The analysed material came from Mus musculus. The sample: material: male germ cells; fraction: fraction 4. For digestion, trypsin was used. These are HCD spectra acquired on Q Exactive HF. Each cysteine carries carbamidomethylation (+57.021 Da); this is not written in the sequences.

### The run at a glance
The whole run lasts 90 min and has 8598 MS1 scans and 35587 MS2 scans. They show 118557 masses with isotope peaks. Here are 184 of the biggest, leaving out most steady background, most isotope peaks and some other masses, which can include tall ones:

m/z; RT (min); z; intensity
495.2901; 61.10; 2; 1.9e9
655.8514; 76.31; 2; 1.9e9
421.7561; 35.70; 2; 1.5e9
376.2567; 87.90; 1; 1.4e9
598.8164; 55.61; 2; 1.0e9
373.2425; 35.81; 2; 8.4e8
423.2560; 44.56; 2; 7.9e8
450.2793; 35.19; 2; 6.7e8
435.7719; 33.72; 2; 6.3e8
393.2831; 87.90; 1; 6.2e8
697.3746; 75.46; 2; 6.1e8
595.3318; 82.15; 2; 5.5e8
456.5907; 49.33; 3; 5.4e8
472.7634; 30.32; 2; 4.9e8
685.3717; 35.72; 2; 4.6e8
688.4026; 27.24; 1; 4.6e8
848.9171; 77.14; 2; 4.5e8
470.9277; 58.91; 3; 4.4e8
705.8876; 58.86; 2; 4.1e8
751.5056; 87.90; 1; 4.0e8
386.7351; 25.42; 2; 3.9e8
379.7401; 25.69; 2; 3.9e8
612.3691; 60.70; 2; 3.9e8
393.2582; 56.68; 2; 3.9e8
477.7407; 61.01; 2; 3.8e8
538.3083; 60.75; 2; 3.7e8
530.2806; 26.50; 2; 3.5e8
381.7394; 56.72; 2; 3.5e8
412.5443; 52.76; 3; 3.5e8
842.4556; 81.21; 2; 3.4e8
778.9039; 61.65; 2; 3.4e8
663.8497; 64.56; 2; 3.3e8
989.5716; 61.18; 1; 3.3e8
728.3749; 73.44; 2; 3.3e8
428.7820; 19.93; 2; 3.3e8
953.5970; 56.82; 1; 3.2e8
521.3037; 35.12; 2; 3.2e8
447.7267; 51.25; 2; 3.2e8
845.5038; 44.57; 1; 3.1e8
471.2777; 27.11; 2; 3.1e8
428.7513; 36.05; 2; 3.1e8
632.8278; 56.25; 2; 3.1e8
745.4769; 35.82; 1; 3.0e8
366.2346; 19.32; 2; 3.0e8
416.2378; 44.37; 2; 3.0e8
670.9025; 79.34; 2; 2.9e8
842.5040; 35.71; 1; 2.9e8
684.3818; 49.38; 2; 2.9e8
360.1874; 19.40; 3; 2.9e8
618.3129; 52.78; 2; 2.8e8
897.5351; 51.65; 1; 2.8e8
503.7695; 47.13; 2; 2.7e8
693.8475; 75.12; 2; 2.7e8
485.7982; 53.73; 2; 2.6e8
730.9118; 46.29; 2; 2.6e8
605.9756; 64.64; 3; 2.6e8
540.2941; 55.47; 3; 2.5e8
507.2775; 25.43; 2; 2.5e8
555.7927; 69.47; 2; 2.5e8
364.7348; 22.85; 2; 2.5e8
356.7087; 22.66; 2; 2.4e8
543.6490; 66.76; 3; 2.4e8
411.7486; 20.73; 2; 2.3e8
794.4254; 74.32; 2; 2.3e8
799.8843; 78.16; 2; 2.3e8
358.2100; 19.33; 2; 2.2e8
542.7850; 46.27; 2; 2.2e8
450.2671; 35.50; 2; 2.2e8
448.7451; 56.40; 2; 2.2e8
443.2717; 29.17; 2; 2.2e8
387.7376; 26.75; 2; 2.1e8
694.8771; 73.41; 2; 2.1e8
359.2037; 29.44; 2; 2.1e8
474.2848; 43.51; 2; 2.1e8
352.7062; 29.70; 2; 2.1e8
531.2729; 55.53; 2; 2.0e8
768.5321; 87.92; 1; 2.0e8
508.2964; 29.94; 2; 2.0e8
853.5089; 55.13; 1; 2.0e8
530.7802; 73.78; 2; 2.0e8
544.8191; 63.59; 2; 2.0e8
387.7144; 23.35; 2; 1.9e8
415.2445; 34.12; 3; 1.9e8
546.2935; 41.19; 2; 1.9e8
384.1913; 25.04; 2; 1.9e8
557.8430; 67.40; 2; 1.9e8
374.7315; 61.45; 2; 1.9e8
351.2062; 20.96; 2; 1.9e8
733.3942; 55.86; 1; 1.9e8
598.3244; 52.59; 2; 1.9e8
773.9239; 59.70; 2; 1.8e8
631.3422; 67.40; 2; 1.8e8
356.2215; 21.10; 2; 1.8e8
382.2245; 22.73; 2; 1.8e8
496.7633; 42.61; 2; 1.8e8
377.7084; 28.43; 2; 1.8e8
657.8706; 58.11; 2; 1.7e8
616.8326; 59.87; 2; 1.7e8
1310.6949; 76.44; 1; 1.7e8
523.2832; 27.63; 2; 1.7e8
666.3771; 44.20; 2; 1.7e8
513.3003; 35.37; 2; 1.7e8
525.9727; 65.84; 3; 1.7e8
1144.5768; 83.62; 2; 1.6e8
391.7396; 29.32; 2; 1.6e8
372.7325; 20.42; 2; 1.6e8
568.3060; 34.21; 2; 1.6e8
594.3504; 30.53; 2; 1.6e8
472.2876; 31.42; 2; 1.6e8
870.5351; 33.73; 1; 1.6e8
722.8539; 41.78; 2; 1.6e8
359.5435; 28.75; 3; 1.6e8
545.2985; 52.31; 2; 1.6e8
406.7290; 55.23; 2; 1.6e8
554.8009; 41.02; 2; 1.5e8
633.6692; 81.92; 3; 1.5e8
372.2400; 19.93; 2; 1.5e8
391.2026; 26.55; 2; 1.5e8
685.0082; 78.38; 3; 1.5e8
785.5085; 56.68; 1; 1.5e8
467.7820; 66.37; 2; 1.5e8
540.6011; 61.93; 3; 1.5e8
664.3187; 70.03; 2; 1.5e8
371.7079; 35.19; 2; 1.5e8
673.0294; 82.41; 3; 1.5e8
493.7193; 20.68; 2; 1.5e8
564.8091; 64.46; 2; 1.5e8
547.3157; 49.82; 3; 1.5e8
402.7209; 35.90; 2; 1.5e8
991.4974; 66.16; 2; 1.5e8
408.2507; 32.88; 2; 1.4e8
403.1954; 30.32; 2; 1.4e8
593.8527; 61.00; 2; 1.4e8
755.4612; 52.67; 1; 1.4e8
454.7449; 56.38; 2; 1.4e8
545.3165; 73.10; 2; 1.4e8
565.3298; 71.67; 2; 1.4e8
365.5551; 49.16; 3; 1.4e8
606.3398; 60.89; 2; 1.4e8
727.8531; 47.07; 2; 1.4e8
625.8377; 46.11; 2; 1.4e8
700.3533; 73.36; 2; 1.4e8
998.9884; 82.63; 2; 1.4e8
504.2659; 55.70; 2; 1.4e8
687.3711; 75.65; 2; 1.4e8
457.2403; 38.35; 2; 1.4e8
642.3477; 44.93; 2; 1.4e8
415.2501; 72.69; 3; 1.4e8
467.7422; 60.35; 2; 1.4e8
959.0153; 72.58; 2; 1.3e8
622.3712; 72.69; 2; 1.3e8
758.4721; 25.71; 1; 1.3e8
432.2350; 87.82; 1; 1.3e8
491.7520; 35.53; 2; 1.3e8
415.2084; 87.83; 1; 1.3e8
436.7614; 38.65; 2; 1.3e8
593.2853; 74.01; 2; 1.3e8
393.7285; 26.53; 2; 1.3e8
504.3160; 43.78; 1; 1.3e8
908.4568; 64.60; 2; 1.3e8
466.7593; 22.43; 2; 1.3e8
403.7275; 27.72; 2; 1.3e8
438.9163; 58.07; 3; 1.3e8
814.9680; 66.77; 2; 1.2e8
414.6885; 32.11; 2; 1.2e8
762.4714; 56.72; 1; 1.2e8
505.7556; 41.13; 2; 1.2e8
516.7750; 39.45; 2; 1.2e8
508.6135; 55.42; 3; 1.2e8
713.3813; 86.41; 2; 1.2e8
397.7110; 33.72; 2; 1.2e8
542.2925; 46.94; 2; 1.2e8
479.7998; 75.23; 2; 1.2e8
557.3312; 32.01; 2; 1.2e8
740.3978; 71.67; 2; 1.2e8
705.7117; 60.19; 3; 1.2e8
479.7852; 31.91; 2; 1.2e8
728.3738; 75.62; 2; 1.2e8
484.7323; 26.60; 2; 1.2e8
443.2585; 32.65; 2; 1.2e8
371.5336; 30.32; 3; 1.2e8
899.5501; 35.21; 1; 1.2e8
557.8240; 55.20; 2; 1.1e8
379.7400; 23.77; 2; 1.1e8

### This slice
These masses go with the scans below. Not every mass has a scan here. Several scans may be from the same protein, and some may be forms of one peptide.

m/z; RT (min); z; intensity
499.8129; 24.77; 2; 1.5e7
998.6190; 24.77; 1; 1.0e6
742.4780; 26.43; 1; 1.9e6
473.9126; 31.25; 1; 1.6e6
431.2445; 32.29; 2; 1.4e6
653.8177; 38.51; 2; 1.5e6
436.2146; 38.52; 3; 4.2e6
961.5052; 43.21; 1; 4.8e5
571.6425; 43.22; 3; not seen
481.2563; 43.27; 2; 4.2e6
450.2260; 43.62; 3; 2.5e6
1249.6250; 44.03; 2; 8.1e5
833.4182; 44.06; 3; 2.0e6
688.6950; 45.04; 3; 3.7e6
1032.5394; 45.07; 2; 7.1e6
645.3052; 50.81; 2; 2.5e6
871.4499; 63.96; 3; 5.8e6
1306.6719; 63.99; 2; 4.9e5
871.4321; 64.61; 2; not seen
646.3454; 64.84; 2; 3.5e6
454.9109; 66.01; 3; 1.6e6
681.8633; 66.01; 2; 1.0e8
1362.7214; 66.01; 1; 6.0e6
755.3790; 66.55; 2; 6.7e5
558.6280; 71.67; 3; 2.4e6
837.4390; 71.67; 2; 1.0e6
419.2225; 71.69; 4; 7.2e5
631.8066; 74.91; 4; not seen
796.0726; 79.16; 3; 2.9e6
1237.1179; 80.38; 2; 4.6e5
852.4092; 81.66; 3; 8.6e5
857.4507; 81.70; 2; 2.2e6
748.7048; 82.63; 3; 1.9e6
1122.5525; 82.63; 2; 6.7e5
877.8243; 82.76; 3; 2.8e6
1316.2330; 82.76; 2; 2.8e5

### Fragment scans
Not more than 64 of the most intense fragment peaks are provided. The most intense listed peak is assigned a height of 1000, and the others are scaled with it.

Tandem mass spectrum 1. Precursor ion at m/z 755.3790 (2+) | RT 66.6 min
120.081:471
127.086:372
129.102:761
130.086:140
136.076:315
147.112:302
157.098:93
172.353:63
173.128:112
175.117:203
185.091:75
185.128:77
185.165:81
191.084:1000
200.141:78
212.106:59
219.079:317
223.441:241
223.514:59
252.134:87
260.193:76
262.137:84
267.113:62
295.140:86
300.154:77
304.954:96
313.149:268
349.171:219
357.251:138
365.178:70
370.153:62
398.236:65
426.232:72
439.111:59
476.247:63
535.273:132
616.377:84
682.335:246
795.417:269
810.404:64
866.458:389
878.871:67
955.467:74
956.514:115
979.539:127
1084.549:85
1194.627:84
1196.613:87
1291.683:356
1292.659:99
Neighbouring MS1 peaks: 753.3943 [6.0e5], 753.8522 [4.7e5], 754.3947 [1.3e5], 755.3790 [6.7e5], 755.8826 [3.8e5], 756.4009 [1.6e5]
Labelled peaks: y1 +K at 147.11; y2 +D at 262.14; y3 +S at 349.17; y5 +SV at 535.27; y6 +F at 682.34; y7 +L at 795.42; y8 +A at 866.46; y9 +L at 979.54; y11 +SQ at 1194.63; y12 +P at 1291.68; b2 +M[Oxidation]A at 219.08; y1-H2O at 129.10; y1-NH3 at 130.09; b3-CH4SO at 252.13; a2 at 191.08; int PS-CO at 157.10; int PS at 185.09; int LA at 185.13; int PSQ-H2O at 295.14; int PSQ at 313.15; int PSQL at 426.23; immonium F at 120.08
Leading candidate: M[Oxidation]APSQLALFSVSDK
Certainty: 99%

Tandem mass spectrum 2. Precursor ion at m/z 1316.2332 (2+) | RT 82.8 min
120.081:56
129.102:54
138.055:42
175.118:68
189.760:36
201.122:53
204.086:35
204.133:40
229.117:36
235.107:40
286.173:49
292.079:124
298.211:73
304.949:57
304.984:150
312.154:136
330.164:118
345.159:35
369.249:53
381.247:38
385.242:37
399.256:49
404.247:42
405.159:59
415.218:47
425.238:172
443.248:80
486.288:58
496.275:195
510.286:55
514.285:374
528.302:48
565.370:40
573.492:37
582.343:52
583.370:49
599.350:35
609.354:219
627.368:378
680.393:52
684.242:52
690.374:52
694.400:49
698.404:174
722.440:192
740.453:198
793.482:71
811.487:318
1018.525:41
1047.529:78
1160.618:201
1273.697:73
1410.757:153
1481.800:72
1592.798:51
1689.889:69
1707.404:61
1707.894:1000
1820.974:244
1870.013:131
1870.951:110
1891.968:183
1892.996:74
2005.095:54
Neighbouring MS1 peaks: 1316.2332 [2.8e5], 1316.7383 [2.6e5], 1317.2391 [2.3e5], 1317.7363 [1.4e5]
Labelled peaks: y2 +GK at 204.13; y4 +SL at 404.25; y7 +GTQ at 690.37; y10 +TQQ at 1047.53; y11 +L at 1160.62; y12 +L at 1273.70; y13 +H at 1410.76; y14 +A at 1481.80; y16 +PE at 1707.89; y17 +L at 1820.97; y19 +LA at 2005.10; b2 +EV at 229.12; b3 +T at 330.16; b4 +L at 443.25; b5 +A at 514.29; b6 +L at 627.37; b7 +L at 740.45; b8 +A at 811.49; y1-H2O at 129.10; y16-H2O at 1689.89; b3-H2O at 312.15; b4-H2O at 425.24; b5-H2O at 496.28; b6-H2O at 609.35; b7-H2O at 722.44; b8-H2O at 793.48; a2 at 201.12; a5 at 486.29; int TLA at 286.17; int LAL at 298.21; int ALLA at 369.25; int VTLA at 385.24; int TLAL at 399.26
Leading candidate: EVTLALLALPEAHLLTQQGTQSLGK
Certainty: 99%

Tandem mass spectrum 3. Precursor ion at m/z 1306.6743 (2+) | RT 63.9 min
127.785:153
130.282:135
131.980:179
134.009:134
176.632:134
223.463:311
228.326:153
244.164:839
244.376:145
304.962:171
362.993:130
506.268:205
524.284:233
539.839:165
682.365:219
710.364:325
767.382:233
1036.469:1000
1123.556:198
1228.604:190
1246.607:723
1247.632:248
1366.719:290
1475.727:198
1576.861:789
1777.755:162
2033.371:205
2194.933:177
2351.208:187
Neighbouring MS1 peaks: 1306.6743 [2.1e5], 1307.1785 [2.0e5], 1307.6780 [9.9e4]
Labelled peaks: y2 +PK at 244.16; y14 at 1366.72; y16 +PL at 1576.86; b5 at 524.28; b6 +W at 710.36; b7 +G at 767.38; b10 +PGD at 1036.47; b12 +PL at 1246.61; b5-H2O at 506.27; b12-H2O at 1228.60; b24-H2O at 2351.21; a6 at 682.37
Leading candidate: ATLTHWGPGDPLPGPTQGSVGQTIPK
Certainty: 60%
Competing matches: other (confidence 40%)

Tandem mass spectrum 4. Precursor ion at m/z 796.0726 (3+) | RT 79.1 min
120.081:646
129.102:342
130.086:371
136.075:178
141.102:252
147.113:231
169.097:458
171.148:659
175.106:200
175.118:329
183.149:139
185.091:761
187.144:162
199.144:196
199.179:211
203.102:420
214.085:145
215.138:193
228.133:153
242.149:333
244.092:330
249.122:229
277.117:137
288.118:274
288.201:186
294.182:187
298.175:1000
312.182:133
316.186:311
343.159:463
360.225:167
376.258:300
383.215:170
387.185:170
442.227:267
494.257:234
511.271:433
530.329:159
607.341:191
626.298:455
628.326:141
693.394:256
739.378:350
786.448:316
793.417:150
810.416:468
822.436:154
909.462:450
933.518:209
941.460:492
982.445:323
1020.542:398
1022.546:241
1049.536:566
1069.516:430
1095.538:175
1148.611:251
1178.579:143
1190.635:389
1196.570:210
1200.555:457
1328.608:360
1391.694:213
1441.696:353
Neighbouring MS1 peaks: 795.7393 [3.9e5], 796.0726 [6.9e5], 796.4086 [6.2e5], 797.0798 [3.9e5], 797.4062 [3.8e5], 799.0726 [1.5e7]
Labelled peaks: y1 +K at 147.11; y3 +NV at 360.23; y5 +GI at 530.33; y6 +Y at 693.39; y7 +E at 822.44; y8 +S at 909.46; y9 +L at 1022.55; y11 +PA at 1190.64; b5 at 607.34; b8 +MED at 982.45; b9 +L at 1095.54; b10 +T at 1196.57; b13++ +PAL at 739.38; y1-H2O at 129.10; y1-NH3 at 130.09; b10-H2O at 1178.58; int TLT-H2O at 298.18; int TLT at 316.19; immonium Y at 136.08
Leading candidate: KYTLTMEDLTPALSEYGINVK
Certainty: 99%

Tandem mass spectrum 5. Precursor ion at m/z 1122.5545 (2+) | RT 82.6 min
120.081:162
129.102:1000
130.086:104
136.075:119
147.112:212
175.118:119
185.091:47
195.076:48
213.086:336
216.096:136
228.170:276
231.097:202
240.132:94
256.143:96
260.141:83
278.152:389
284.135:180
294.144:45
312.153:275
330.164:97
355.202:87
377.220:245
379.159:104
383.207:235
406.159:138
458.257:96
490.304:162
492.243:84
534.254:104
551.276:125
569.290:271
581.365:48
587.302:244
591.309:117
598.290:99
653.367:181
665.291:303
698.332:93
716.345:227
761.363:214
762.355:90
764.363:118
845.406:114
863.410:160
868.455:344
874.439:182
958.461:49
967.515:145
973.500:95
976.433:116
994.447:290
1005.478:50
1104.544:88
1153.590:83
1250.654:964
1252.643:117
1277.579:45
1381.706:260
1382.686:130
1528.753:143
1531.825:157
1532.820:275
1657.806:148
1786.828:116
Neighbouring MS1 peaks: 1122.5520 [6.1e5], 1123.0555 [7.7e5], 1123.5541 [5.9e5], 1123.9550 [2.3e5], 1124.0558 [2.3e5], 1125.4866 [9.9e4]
Labelled peaks: y1 +K at 147.11; y2 +M at 278.15; y3 +V at 377.22; y4 +L at 490.30; y5 +Y at 653.37; y7 +SQ at 868.46; y8 +V at 967.52; y9 +W at 1153.59; y10 +P at 1250.65; y11 +M at 1381.71; y12 +F at 1528.75; y13 +E at 1657.81; y14 +E at 1786.83; b2 +ET at 231.10; b3 +V at 330.16; b4 +K at 458.26; b5 +E at 587.30; b6 +E at 716.35; b7 +F at 863.41; b8 +M at 994.45; b10 +PW at 1277.58; y1-H2O at 129.10; y1-NH3 at 130.09; y2-H2O at 260.14; b2-H2O at 213.09; b3-H2O at 312.15; b5-H2O at 569.29; b6-H2O at 698.33; b7-H2O at 845.41; b8-H2O at 976.43; int SQ at 216.10; int VK at 228.17; int SQY at 379.16; int PWV at 383.21; int EEF at 406.16; int SQYL at 492.24; int KEEF at 534.25; int PWVSQY at 761.36; immonium F at 120.08; immonium Y at 136.08
Leading candidate: ETVKEEFMPWVSQYLVMK
Certainty: 99%

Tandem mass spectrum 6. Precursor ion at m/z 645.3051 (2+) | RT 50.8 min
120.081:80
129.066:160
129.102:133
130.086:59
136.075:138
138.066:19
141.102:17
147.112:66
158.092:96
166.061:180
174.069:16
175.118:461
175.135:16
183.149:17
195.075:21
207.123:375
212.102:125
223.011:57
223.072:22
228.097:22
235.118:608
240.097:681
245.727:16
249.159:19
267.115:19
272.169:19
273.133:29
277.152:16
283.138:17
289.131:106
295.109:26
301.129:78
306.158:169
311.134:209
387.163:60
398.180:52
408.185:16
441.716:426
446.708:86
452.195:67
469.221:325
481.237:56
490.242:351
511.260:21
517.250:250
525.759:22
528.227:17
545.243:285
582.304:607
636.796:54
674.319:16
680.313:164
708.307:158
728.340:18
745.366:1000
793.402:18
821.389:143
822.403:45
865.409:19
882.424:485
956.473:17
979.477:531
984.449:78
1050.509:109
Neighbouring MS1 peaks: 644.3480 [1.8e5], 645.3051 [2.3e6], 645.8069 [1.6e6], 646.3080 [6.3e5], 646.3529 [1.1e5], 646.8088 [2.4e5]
Labelled peaks: y1 +R at 175.12; y2 +M at 306.16; y3 +Y at 469.22; y4 +L at 582.30; y5 +Y at 745.37; y6 +H at 882.42; y6++ at 441.72; y7 +P at 979.48; y7++ at 490.24; y8 +A at 1050.51; y8++ at 525.76; b2 +[Gln->pyro-Glu]-QQ at 240.10; b3 +A at 311.13; b4 +P at 408.19; b5 +H at 545.24; b6 +Y at 708.31; b7 +L at 821.39; b8 +Y at 984.45; y1-NH3 at 158.09; y2-NH3 at 289.13; y3-NH3 at 452.20; y5-NH3 at 728.34; y8-NH3++ at 517.25; b2-NH3 at 223.07; a2 at 212.10; a3 at 283.14; a6 at 680.31; prec-NH3++ at 636.80; int PH-CO at 207.12; int PH at 235.12; int YL-CO at 249.16; int YM-CO at 267.12; int HY-CO at 273.13; int YL at 277.15; int YM at 295.11; int HY at 301.13; int PHY at 398.18; int PHYL at 511.26; immonium Y at 136.08
Leading candidate: [Gln->pyro-Glu]-QQAPHYLYMR
Certainty: 99%

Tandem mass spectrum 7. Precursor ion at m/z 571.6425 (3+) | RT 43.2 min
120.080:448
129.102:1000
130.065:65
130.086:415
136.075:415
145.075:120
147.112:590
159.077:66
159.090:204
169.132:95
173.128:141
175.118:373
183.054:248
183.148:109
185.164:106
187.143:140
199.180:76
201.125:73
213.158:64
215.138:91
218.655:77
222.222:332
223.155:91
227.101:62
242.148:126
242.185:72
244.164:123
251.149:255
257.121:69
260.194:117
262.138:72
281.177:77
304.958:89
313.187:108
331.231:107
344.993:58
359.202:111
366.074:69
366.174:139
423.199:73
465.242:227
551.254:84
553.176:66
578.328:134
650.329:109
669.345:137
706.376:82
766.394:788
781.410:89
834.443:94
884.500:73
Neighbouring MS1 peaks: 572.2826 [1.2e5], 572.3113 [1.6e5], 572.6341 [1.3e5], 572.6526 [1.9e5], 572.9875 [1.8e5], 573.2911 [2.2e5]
Labelled peaks: y1 +R at 175.12; y5 at 669.35; y6 +P at 766.39; b2 +IH at 251.15; b3 +D at 366.17; b4 +V at 465.24; b5 +I at 578.33; b6 +Q at 706.38; b7 +Q at 834.44; a2 at 223.16; immonium Y at 136.08
Leading candidate: IHDVIQQLPPPHYR
Certainty: 99%

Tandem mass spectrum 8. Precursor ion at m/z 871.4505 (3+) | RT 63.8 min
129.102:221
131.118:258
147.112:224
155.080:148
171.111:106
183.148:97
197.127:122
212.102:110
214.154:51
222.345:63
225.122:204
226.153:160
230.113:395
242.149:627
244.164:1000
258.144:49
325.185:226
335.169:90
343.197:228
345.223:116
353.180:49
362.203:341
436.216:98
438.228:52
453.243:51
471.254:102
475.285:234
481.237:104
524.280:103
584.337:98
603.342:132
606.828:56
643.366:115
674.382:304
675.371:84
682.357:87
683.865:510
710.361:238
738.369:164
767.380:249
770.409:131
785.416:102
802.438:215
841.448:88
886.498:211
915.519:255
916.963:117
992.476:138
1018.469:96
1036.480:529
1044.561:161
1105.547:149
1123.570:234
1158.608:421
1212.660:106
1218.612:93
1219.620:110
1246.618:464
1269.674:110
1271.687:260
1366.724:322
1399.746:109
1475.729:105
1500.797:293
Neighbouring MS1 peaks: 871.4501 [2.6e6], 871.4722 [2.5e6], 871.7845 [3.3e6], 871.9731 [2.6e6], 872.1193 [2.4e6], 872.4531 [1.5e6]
Labelled peaks: y1 +K at 147.11; y2 +P at 244.16; y9 at 886.50; y12 +PTQ at 1212.66; y12++ at 606.83; y13 +G at 1269.67; y14 +P at 1366.72; y14++ at 683.87; b5 at 524.28; b6 +W at 710.36; b7 +G at 767.38; b10 +PGD at 1036.48; b12 +PL at 1246.62; y1-H2O at 129.10; y2-H2O at 226.15; b2-H2O at 155.08; b10-H2O at 1018.47; int GPG at 212.10; int QTI-H2O at 325.19; int QTI at 343.20; int PGPT at 353.18; int TLTH at 453.24; int PGPTQ at 481.24
Leading candidate: ATLTHWGPGDPLPGPTQGSVGQTIPK
Certainty: 90%

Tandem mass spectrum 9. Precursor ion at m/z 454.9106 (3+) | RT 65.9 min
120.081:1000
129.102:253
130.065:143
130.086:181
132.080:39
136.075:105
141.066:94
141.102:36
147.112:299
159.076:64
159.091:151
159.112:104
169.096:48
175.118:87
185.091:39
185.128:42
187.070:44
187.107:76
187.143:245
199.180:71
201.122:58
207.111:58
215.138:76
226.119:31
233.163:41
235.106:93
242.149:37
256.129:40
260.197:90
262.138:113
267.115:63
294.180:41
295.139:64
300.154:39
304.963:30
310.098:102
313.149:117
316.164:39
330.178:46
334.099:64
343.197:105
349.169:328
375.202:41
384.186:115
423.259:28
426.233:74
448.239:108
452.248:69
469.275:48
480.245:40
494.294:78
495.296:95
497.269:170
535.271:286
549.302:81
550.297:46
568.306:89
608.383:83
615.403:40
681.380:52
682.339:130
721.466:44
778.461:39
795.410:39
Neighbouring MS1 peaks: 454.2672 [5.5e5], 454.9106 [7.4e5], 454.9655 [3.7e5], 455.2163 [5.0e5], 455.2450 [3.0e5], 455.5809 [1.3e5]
Relative to scan 1, the neutral mass is about 147.03 Da lighter. The peaks in common include scan 1's y1, y2, y3, y5, y6 and y7.
Labelled peaks: y1 +K at 147.11; y2 +D at 262.14; y3 +S at 349.17; y4 +V at 448.24; y5 +S at 535.27; y6 +F at 682.34; y7 +L at 795.41; b2 +AP at 169.10; b3 +S at 256.13; b4 +Q at 384.19; b5 +L at 497.27; b6 +A at 568.31; b7 +L at 681.38; y1-H2O at 129.10; y1-NH3 at 130.09; b5-NH3 at 480.25; b6-H2O at 550.30; a2 at 141.10; a5 at 469.28; int SV-CO at 159.11; int PS at 185.09; int LA at 185.13; int SV at 187.11; int FS-CO at 207.11; int FS at 235.11; int QL at 242.15; int PSQ-H2O at 295.14; int PSQ at 313.15; int PSQL at 426.23; immonium F at 120.08
Leading candidate: APSQLALFSVSDK
Certainty: 99%

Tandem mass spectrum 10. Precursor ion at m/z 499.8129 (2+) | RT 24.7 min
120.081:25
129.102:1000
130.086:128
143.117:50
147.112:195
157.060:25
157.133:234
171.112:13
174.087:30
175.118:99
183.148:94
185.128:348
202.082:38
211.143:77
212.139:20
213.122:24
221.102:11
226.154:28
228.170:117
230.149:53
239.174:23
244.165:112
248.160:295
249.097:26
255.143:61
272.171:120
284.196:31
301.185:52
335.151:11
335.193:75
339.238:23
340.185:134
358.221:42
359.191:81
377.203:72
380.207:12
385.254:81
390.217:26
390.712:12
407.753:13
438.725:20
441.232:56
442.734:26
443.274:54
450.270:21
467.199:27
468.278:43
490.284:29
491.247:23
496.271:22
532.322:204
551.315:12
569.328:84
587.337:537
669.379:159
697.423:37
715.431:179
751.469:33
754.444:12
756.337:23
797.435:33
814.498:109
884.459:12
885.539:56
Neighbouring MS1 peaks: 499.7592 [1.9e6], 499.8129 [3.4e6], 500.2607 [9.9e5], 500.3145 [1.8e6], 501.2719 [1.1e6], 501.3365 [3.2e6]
Labelled peaks: y1 +K at 147.11; y2 +T at 248.16; y3 +E at 377.20; y4 +I at 490.28; y5 +P at 587.34; y6 +K at 715.43; y6++ at 358.22; y7 +V at 814.50; y7++ at 407.75; y8 +A at 885.54; y8++ at 443.27; b2 +LA at 185.13; b3 +V at 284.20; b7 at 751.47; y1-H2O at 129.10; y1-NH3 at 130.09; y2-H2O at 230.15; y3-H2O at 359.19; y5-H2O at 569.33; y6-H2O at 697.42; a2 at 157.13; int AV-CO at 143.12; int AV at 171.11; int PI-CO at 183.15; int PI at 211.14; int KP at 226.15; int VK at 228.17; int KPI at 339.24; int PIE at 340.19; int PIET at 441.23; int KPIE at 468.28
Leading candidate: LAVKPIETK
Certainty: 99%

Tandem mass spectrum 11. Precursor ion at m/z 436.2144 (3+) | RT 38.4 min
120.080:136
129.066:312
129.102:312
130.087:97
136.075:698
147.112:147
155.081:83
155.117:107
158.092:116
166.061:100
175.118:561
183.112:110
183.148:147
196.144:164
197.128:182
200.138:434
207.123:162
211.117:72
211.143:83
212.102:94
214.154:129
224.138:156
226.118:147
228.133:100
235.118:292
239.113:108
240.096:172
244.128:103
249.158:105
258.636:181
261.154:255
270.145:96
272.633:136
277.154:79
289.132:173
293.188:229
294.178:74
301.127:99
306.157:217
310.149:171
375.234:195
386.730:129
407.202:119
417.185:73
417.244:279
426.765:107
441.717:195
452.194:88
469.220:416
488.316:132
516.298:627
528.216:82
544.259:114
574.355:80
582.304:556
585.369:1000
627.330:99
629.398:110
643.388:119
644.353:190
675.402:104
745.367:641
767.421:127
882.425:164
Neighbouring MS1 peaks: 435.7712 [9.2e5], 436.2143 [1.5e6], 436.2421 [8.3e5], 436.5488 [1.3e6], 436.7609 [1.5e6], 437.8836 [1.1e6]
Relative to scan 6, the neutral mass is about 17.03 Da heavier. Recurring here: scan 6's y1, y2, y3, y4, y5, y6 and y6++.
Labelled peaks: y1 +R at 175.12; y2 +M at 306.16; y3 +Y at 469.22; y4 +L at 582.30; y5 +Y at 745.37; y6 +H at 882.43; y6++ at 441.72; y1-NH3 at 158.09; y2-NH3 at 289.13; y3-NH3 at 452.19; b2-H2O at 239.11; b2-NH3 at 240.10; b3-H2O at 310.15; b4-H2O at 407.20; b5-H2O at 544.26; b5-H2O++ at 272.63; immonium Y at 136.08
Leading candidate: QQAPHYLYMR
Certainty: 99%

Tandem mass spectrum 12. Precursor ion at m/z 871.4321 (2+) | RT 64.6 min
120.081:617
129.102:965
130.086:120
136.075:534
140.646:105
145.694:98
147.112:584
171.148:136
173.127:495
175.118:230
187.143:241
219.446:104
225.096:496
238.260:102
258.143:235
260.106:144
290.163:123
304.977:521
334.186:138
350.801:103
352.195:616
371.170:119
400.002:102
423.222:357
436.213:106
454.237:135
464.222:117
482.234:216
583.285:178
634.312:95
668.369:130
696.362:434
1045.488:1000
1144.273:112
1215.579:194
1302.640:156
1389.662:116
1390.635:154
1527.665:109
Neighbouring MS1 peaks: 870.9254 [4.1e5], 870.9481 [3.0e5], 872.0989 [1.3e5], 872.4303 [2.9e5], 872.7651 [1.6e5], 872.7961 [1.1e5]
Labelled peaks: y1 +K at 147.11; y3 +FE at 423.22; y9 at 1045.49; y12 +SGL at 1302.64; y13 +S at 1389.66; b3 +TLH at 352.20; b6 +SSG at 583.29; b7 +L at 696.36; y1-H2O at 129.10; y1-NH3 at 130.09; y2-H2O at 258.14; b3-H2O at 334.19; a2 at 187.14; a7 at 668.37; int HS at 225.10; immonium F at 120.08; immonium Y at 136.08
Leading candidate: TLHSSGLPFGSYAFEK as its M+1 isotope
Certainty: 90%

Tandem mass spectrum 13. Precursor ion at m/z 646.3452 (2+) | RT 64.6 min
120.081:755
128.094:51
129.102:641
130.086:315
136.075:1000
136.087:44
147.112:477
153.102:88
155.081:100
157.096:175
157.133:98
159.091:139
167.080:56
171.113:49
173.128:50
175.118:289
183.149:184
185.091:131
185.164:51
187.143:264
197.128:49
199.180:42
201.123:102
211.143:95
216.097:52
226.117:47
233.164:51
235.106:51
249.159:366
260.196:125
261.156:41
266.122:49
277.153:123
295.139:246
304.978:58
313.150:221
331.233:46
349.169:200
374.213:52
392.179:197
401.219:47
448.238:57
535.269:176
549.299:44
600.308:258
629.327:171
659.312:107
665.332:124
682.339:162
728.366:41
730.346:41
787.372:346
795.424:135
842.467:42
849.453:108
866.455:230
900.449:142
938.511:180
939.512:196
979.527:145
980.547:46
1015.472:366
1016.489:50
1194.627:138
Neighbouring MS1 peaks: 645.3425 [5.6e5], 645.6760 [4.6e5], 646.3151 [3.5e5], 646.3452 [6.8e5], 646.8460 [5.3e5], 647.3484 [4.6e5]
Against scan 9, this peptide measures about 71.03 Da lighter. The peaks in common include that scan's y1, y3, y4, y5, y6 and y7. Moved by the same mass: scan 9's b3 to 185.09 (b2 here), b4 to 313.15 (b3 here).
Labelled peaks: y1 +K at 147.11; y3 +SD at 349.17; y4 +V at 448.24; y5 +S at 535.27; y6 +F at 682.34; y7 +L at 795.42; y8 +A at 866.46; y9 +L at 979.53; y11 +SQ at 1194.63; b2 +PS at 185.09; b3 +Q at 313.15; y1-H2O at 129.10; y1-NH3 at 130.09; b2-H2O at 167.08; b3-H2O at 295.14; a2 at 157.10; immonium F at 120.08
Leading candidate: PSQLALFSVSDK
Certainty: 99%

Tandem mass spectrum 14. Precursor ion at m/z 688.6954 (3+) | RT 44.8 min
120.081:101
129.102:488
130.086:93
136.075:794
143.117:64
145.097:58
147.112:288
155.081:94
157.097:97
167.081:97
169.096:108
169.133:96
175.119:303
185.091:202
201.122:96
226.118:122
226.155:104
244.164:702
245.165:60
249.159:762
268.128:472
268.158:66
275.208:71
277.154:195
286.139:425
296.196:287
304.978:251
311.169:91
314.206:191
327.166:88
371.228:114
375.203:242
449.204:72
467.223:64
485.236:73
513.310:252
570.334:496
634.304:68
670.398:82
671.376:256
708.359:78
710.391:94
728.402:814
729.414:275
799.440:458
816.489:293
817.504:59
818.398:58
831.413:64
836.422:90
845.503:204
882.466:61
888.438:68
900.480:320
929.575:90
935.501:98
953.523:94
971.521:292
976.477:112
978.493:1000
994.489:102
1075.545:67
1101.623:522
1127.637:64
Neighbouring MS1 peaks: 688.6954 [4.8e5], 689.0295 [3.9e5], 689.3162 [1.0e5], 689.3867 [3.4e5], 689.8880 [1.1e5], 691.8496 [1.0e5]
Labelled peaks: y1 +R at 175.12; y5 at 513.31; y6 +G at 570.33; y7 +T at 671.38; y8 +G at 728.40; y9 +A at 799.44; y10 +T at 900.48; y11 +A at 971.52; y13 +GV at 1127.64; y23++ at 953.52; b4 at 327.17; b6 +GT at 485.24; b13 at 994.49; y6-NH3++ at 277.15; y8-H2O at 710.39; y10-H2O at 882.47; b6-H2O at 467.22; b13-H2O at 976.48; b14-H2O at 1075.55; int PAG at 226.12; int GGPV at 311.17
Leading candidate: ASPAGTAGGPVAGVATAGTGPVAAR
Certainty: 99%

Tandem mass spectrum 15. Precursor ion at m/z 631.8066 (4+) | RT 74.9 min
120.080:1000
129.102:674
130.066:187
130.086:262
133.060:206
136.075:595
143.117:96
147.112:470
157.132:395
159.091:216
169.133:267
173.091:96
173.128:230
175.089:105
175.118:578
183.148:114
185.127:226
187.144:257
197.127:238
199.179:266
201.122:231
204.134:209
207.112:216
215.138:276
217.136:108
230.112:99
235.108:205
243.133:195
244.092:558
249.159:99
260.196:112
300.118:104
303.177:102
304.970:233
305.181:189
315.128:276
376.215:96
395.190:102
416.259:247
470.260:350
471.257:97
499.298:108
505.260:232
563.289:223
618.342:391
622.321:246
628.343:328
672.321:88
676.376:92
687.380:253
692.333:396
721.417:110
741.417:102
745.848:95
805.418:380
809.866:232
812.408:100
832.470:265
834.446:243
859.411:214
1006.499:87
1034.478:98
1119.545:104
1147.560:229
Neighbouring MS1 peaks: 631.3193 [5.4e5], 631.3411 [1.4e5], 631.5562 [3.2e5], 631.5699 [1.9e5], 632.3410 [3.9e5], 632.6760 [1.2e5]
Labelled peaks: y1 +R at 175.12; y2 +Q at 303.18; y3 +L at 416.26; y4 +M[Oxidation] at 563.29; y5 +E at 692.33; y6 +L at 805.42; b7 at 859.41; b14++ at 809.87; y4-CH4SO at 499.30; y6-CH4SO at 741.42; a2 at 249.16; immonium Y at 136.08
Leading candidate: IYNHPPHPTMSVDEVLEM[Oxidation]LQR as its M+2 isotope
Certainty: 90%

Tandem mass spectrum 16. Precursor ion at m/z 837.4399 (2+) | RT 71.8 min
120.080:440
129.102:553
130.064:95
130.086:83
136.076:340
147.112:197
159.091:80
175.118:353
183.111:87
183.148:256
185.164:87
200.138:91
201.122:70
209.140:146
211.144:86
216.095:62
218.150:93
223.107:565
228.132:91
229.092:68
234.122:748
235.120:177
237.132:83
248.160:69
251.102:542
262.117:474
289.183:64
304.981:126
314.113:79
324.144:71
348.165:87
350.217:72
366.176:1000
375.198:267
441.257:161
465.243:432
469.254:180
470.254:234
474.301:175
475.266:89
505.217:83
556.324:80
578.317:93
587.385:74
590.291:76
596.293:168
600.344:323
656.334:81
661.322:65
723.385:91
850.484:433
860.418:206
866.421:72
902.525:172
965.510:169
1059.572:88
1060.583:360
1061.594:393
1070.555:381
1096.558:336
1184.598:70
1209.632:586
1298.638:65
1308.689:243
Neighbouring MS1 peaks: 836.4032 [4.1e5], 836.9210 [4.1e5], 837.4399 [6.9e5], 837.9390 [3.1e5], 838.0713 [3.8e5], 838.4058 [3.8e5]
Labelled peaks: y1 +R at 175.12; y5 at 600.34; y7 +HL at 850.48; y8 +D at 965.51; y9 +M at 1096.56; y10 +L at 1209.63; y11 +V at 1308.69; y12++ +H at 723.39; b3 +DLH at 366.18; b4 +V at 465.24; b3-H2O at 348.17; a2 at 201.12; int LHV at 350.22
Leading candidate: DLHVLMDHLPNTLR
Certainty: 99%

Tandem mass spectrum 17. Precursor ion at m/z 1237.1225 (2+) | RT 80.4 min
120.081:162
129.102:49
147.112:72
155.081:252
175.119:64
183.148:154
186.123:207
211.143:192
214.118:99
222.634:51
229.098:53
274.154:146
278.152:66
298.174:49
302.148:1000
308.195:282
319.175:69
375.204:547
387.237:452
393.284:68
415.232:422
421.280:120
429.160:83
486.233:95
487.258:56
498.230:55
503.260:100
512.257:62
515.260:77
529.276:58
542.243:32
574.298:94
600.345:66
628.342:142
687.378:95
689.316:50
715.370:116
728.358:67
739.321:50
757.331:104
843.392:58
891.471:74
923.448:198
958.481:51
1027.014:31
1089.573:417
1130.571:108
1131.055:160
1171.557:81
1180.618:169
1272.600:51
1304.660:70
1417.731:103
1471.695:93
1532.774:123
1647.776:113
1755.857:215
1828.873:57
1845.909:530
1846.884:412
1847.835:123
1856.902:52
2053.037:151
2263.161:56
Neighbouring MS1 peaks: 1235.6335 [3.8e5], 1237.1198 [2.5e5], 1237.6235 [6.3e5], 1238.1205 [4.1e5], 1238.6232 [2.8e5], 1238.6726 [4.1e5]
Labelled peaks: y1 +K at 147.11; y2 +M at 278.15; y3 +P at 375.20; y4 +Q at 503.26; y5 +A at 574.30; y6 +L at 687.38; y8 +GF at 891.47; y10 +PT at 1089.57; y12 +SQ at 1304.66; y13 +L at 1417.73; y14 +D at 1532.77; y15 +N[Deamidated] at 1647.78; y17 +PT at 1845.91; y17++ at 923.45; y21++ at 1130.57; b2 +NV at 214.12; b5 +PGF at 515.26; b6 +L at 628.34; y1-H2O at 129.10; y4-NH3 at 486.23; y17-NH3 at 1828.87; b5-NH3 at 498.23; a2 at 186.12; a6 at 600.35; int PGF at 302.15; int PGFL at 415.23; int PTN[Deamidated]D at 429.16; int PTN[Deamidated]DL at 542.24; immonium F at 120.08
Leading candidate: NVPGFLPTN[Deamidated]DLSQPTGFLAQPMK
Certainty: 98%

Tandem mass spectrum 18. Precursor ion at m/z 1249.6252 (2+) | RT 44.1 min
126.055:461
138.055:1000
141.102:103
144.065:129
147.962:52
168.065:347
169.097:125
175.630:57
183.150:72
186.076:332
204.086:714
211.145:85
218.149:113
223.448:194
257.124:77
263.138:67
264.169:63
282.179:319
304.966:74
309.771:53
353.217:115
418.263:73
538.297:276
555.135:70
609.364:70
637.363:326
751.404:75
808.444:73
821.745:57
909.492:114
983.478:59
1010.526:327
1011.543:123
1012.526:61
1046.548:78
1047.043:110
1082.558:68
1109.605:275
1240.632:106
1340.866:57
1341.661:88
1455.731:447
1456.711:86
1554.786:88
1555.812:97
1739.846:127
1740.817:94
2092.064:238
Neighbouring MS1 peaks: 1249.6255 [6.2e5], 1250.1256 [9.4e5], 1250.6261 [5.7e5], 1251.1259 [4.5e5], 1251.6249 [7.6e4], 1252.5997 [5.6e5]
Labelled peaks: y2 +AK at 218.15; y4 +TV at 418.26; y8 at 808.44; y9 +T at 909.49; y10 +T at 1010.53; y11 +V at 1109.61; y12 +M at 1240.63; y14 +NT at 1455.73; y15 +V at 1554.79; b2 +AP at 169.10; b3 +L at 282.18; b4 +A at 353.22; b6 +GQ at 538.30; b7 +V at 637.36; b8 +N at 751.40; b10 +TM at 983.48; b11 +V at 1082.56; b3-H2O at 264.17; a2 at 141.10; a7 at 609.36; HexNAc fragment at 138.06; HexNAc fragment at 144.07; HexNAc-2H2O at 168.07; HexNAc-H2O at 186.08; HexNAc at 204.09; Y0++ at 1046.55; Y0 at 2092.06; int AGQ at 257.12; Y0++ iso1 at 1047.04
Leading candidate: APLAGQVNTMVTTSTTTTVAK with O-linked sugar of composition HexNAc2 (+406.159 Da); the site is not settled
Certainty: 90%

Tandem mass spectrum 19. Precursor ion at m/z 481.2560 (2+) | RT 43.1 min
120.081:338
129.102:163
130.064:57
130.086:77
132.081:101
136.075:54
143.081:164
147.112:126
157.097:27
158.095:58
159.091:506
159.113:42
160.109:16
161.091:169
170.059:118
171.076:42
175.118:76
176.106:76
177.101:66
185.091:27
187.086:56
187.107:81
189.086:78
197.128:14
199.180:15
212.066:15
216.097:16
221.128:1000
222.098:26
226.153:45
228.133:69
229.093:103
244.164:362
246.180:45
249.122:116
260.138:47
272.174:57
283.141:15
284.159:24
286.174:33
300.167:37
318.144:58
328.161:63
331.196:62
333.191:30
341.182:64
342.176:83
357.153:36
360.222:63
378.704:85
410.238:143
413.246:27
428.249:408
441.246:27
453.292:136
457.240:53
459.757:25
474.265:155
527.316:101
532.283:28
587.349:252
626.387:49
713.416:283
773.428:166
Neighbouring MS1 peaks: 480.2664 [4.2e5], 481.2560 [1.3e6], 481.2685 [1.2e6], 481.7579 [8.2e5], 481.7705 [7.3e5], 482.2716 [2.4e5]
Labelled peaks: y1 +K at 147.11; y2 +V at 246.18; y3 +N at 360.22; y4 +N at 474.27; y5 +L at 587.35; y6 +W at 773.43; b2 +ST at 189.09; y1-H2O at 129.10; y1-NH3 at 130.09; y4-NH3 at 457.24; y6-NH3++ at 378.70; b2-H2O at 171.08; b3-H2O at 357.15; a2 at 161.09; int NNV at 328.16; int LNN at 342.18; int LNNV at 441.25; immonium W at 159.09
Leading candidate: STWLNNVK
Certainty: 99%

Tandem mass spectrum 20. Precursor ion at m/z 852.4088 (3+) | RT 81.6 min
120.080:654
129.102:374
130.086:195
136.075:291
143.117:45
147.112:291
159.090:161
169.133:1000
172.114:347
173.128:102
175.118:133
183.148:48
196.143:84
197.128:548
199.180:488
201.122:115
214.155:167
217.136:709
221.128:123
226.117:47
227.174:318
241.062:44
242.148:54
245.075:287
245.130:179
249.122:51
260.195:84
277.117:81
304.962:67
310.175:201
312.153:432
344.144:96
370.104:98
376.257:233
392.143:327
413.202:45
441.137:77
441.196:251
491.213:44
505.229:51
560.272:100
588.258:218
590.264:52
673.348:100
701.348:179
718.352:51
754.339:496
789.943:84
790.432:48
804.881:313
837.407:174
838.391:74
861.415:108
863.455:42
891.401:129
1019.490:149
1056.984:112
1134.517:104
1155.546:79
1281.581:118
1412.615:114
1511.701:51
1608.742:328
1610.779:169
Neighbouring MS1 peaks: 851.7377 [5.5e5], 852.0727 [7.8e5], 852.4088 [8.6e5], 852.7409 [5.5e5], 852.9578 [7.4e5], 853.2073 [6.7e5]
Labelled peaks: y1 +K at 147.11; y2 +Y at 310.18; y6 at 754.34; y7 +H at 891.40; y8 +K at 1019.49; y9 +D at 1134.52; y10 +F at 1281.58; y11 +M at 1412.62; y12 +V at 1511.70; y13 +P at 1608.74; y13++ at 804.88; y14++ +L at 861.42; y17++ +DEF at 1056.98; b2 +ML at 245.13; y1-H2O at 129.10; y1-NH3 at 130.09; a2 at 217.14; int PVD at 312.15; int VDE at 344.14; int DEF at 392.14; int PVDE at 441.20; int VDEF at 491.21; int DEFL at 505.23; int PVDEF at 588.26; int PVMFD at 590.26; int PVDEFL at 701.35; int PVMFDK at 718.35; immonium F at 120.08; immonium Y at 136.08
Leading candidate: MLPVDEFLPVMFDKHPMSEYK as its M+2 isotope
Certainty: 99%

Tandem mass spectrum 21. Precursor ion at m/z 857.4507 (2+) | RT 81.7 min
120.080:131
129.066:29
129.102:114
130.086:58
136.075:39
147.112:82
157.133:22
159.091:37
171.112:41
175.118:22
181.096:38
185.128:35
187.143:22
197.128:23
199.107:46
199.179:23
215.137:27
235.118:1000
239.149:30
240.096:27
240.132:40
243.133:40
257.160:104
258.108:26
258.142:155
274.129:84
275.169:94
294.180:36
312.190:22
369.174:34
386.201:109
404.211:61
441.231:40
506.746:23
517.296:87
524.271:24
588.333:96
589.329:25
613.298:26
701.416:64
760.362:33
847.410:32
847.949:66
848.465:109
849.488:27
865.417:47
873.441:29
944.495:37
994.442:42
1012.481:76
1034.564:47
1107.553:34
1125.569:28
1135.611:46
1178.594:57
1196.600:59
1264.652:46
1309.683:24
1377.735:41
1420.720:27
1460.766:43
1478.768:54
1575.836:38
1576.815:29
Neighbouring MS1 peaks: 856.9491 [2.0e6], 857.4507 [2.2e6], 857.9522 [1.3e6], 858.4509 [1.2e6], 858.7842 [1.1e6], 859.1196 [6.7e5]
Labelled peaks: y1 +K at 147.11; y2 +Q at 275.17; y3 +E at 404.21; y4 +L at 517.30; y5 +A at 588.33; y6 +L at 701.42; y8 +WF at 1034.56; y9 +T at 1135.61; y10 +E at 1264.65; y11 +L at 1377.74; y13 +PT at 1575.84; b2 +HP at 235.12; b7 at 865.42; b8 +F at 1012.48; b8++ at 506.75; b9 +L at 1125.57; b10 +A at 1196.60; b11 +L at 1309.68; y1-H2O at 129.10; y1-NH3 at 130.09; y2-H2O at 257.16; y2-NH3 at 258.14; y3-H2O at 386.20; y12-H2O at 1460.77; b7-H2O at 847.41; b9-H2O at 1107.55; b10-H2O at 1178.59; b12-H2O at 1420.72; prec-H2O++ at 847.95; int LA-CO at 157.13; int PT-CO at 171.11; int PT-H2O at 181.10; int LA at 185.13; int TL-CO at 187.14; int TL-H2O at 197.13; int PT at 199.11; int TL at 215.14; int EQ-H2O at 240.10; int LE at 243.13; int EQ at 258.11; int PTL-H2O at 294.18; int PTL at 312.19; int PTLE at 441.23; immonium F at 120.08; immonium W at 159.09
Leading candidate: HPTLETWFLALEQK as its M+1 isotope
Certainty: 99%

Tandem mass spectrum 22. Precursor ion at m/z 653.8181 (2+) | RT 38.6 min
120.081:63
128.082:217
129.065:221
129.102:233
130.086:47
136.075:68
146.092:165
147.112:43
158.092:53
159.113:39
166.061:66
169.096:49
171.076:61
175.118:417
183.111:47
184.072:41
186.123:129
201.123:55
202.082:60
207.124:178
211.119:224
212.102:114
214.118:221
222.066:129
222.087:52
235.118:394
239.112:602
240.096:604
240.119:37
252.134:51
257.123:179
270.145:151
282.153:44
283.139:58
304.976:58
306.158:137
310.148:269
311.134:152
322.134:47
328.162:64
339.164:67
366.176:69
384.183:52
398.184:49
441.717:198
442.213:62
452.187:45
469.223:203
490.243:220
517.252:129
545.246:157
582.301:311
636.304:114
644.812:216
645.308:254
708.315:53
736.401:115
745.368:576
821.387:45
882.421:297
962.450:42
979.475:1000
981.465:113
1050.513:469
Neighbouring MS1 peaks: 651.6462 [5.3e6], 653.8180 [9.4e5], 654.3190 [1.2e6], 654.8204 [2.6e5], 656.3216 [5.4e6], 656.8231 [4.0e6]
Same neutral mass as scan 11, at another charge and at about the same time. Shared peaks include scan 11's y1, y2, y3, y4, y5, y6 and y6++.
Labelled peaks: y1 +R at 175.12; y2 +M at 306.16; y3 +Y at 469.22; y4 +L at 582.30; y5 +Y at 745.37; y6 +H at 882.42; y6++ at 441.72; y7 +P at 979.48; y7++ at 490.24; y8 +A at 1050.51; b2 +QQ at 257.12; b3 +A at 328.16; y1-NH3 at 158.09; y7-NH3 at 962.45; y8-NH3++ at 517.25; b2-H2O at 239.11; b2-NH3 at 240.10; b3-H2O at 310.15; b3-NH3 at 311.13; b5-NH3 at 545.25; b6-NH3 at 708.32; b7-NH3 at 821.39; prec-H2O++ at 644.81; prec-NH3++ at 645.31; int AP at 169.10; int PH-CO at 207.12; int PH at 235.12; immonium Y at 136.08
Leading candidate: QQAPHYLYMR
Certainty: 99%

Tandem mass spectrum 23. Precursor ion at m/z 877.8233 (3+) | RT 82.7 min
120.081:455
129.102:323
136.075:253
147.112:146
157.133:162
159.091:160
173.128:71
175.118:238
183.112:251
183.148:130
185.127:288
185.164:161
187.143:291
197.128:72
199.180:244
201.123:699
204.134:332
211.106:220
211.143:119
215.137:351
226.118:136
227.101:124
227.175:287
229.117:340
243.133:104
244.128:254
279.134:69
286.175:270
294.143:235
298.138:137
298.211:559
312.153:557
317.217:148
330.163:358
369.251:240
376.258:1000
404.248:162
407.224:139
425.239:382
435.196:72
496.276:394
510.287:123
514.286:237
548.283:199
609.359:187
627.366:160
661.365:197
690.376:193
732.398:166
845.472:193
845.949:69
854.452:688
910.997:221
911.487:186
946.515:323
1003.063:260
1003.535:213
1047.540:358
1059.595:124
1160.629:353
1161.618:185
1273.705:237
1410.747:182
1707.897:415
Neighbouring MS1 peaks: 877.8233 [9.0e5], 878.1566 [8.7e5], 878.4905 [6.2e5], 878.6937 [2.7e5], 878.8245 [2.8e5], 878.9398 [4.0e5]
Same neutral mass as scan 2, at another charge and at about the same time. Recurring here: scan 2's y2, y4, y7, y10, y11, y12, y13 and y16.
Labelled peaks: y1 +K at 147.11; y2 +G at 204.13; y3 +L at 317.22; y4 +S at 404.25; y7 +GTQ at 690.38; y10 +TQQ at 1047.54; y11 +L at 1160.63; y12 +L at 1273.71; y13 +H at 1410.75; y16 +PEA at 1707.90; y16++ at 854.45; y17++ +L at 911.00; y18++ +A at 946.52; y19++ +L at 1003.06; y20++ +L at 1059.60; b2 +EV at 229.12; b3 +T at 330.16; b5 +LA at 514.29; b6 +L at 627.37; y1-H2O at 129.10; y14-H2O++ at 732.40; y16-NH3++ at 845.95; b2-H2O at 211.11; b3-H2O at 312.15; b4-H2O at 425.24; b5-H2O at 496.28; b6-H2O at 609.36; a2 at 201.12; int LA-CO at 157.13; int LP-CO at 183.15; int LA at 185.13; int TL-CO at 187.14; int TL-H2O at 197.13; int LL-CO at 199.18; int LP at 211.14; int TL at 215.14; int PE at 227.10; int LL at 227.18; int TLA at 286.18; int PEA at 298.14; int LAL at 298.21; int ALLA at 369.25; int PEAH at 435.20; int PEAHL at 548.28; int PEAHLL at 661.37
Leading candidate: EVTLALLALPEAHLLTQQGTQSLGK
Certainty: 99%

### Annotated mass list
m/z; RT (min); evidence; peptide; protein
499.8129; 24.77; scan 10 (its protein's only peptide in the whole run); LAVKPIETK; Psme3ip1 (rests on one peptide)
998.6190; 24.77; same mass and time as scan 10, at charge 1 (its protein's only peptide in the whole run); LAVKPIETK; Psme3ip1 (rests on one peptide)
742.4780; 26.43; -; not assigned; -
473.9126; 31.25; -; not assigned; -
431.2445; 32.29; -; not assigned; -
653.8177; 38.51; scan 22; QQAPHYLYMR; Rrp7a
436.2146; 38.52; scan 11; QQAPHYLYMR; Rrp7a
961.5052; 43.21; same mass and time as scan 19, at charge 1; STWLNNVK; Urb1
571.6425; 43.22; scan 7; IHDVIQQLPPPHYR; Arhgap32
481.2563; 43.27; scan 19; STWLNNVK; Urb1
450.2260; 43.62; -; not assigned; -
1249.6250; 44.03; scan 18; APLAGQVNTMVTTSTTTTVAK plus O-linked sugar of composition HexNAc2 (+406.159 Da), site not determined; Cnot1
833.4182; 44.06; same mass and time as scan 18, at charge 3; APLAGQVNTMVTTSTTTTVAK + O-linked sugar of composition HexNAc2 (+406.159 Da) (site open); Cnot1
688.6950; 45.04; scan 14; ASPAGTAGGPVAGVATAGTGPVAAR; Taf10
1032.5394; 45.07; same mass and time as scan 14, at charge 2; ASPAGTAGGPVAGVATAGTGPVAAR; Taf10
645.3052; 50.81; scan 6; [Gln->pyro-Glu]-QQAPHYLYMR; Rrp7a
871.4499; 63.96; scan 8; ATLTHWGPGDPLPGPTQGSVGQTIPK; Urb1
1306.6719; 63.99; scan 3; ATLTHWGPGDPLPGPTQGSVGQTIPK (uncertain); Urb1, if the peptide is right
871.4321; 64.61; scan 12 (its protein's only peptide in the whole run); TLHSSGLPFGSYAFEK as its M+1 isotope; Cemip2 (rests on one peptide)
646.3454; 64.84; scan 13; PSQLALFSVSDK; Atic
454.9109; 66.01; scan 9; APSQLALFSVSDK; Atic
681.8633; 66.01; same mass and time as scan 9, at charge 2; APSQLALFSVSDK; Atic
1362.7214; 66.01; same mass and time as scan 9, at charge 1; APSQLALFSVSDK; Atic
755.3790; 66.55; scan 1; M[Oxidation]APSQLALFSVSDK; Atic
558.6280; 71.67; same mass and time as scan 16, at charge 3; DLHVLMDHLPNTLR; Urb1
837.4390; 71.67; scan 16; DLHVLMDHLPNTLR; Urb1
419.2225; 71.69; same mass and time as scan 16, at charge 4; DLHVLMDHLPNTLR; Urb1
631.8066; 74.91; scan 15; IYNHPPHPTMSVDEVLEM[Oxidation]LQR as its M+2 isotope; Cnot1
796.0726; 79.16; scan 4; KYTLTMEDLTPALSEYGINVK; Taf10
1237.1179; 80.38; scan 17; NVPGFLPTN[Deamidated]DLSQPTGFLAQPMK; Cnot1
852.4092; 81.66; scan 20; MLPVDEFLPVMFDKHPMSEYK as its M+2 isotope; Colgalt1
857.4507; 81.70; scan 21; HPTLETWFLALEQK as its M+1 isotope; Urb1
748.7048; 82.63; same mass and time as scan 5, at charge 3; ETVKEEFMPWVSQYLVMK; Cnot1
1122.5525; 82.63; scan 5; ETVKEEFMPWVSQYLVMK; Cnot1
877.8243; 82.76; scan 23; EVTLALLALPEAHLLTQQGTQSLGK; Urb1
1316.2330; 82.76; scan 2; EVTLALLALPEAHLLTQQGTQSLGK; Urb1

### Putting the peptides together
- Scans 1, 9 and 13: 3 peptides of Bifunctional purine biosynthesis protein ATIC (Atic, Q9CWJ9). These scans cover residues 1-14 of its 592 residues.
- Scans 2, 8, 16, 19, 21 and 23: 5 peptides of Nucleolar pre-ribosomal-associated protein 1 (Urb1, Q571H0). These scans cover residues 388-395, 1015-1028, 1120-1144, 1334-1347 and 2060-2085 of its 2274 residues. Scan 3 may belong here too.
- Scans 4 and 14: 2 peptides of Transcription initiation factor TFIID subunit 10 (Taf10, Q8K0H5). These scans cover residues 43-67 and 192-212 of its 218 residues.
- Scans 5, 15, 17 and 18: 4 peptides of CCR4-NOT transcription complex subunit 1 (Cnot1, Q6ZQ08). These scans cover residues 854-874, 1029-1049, 1119-1136 and 1577-1599 of its 2375 residues.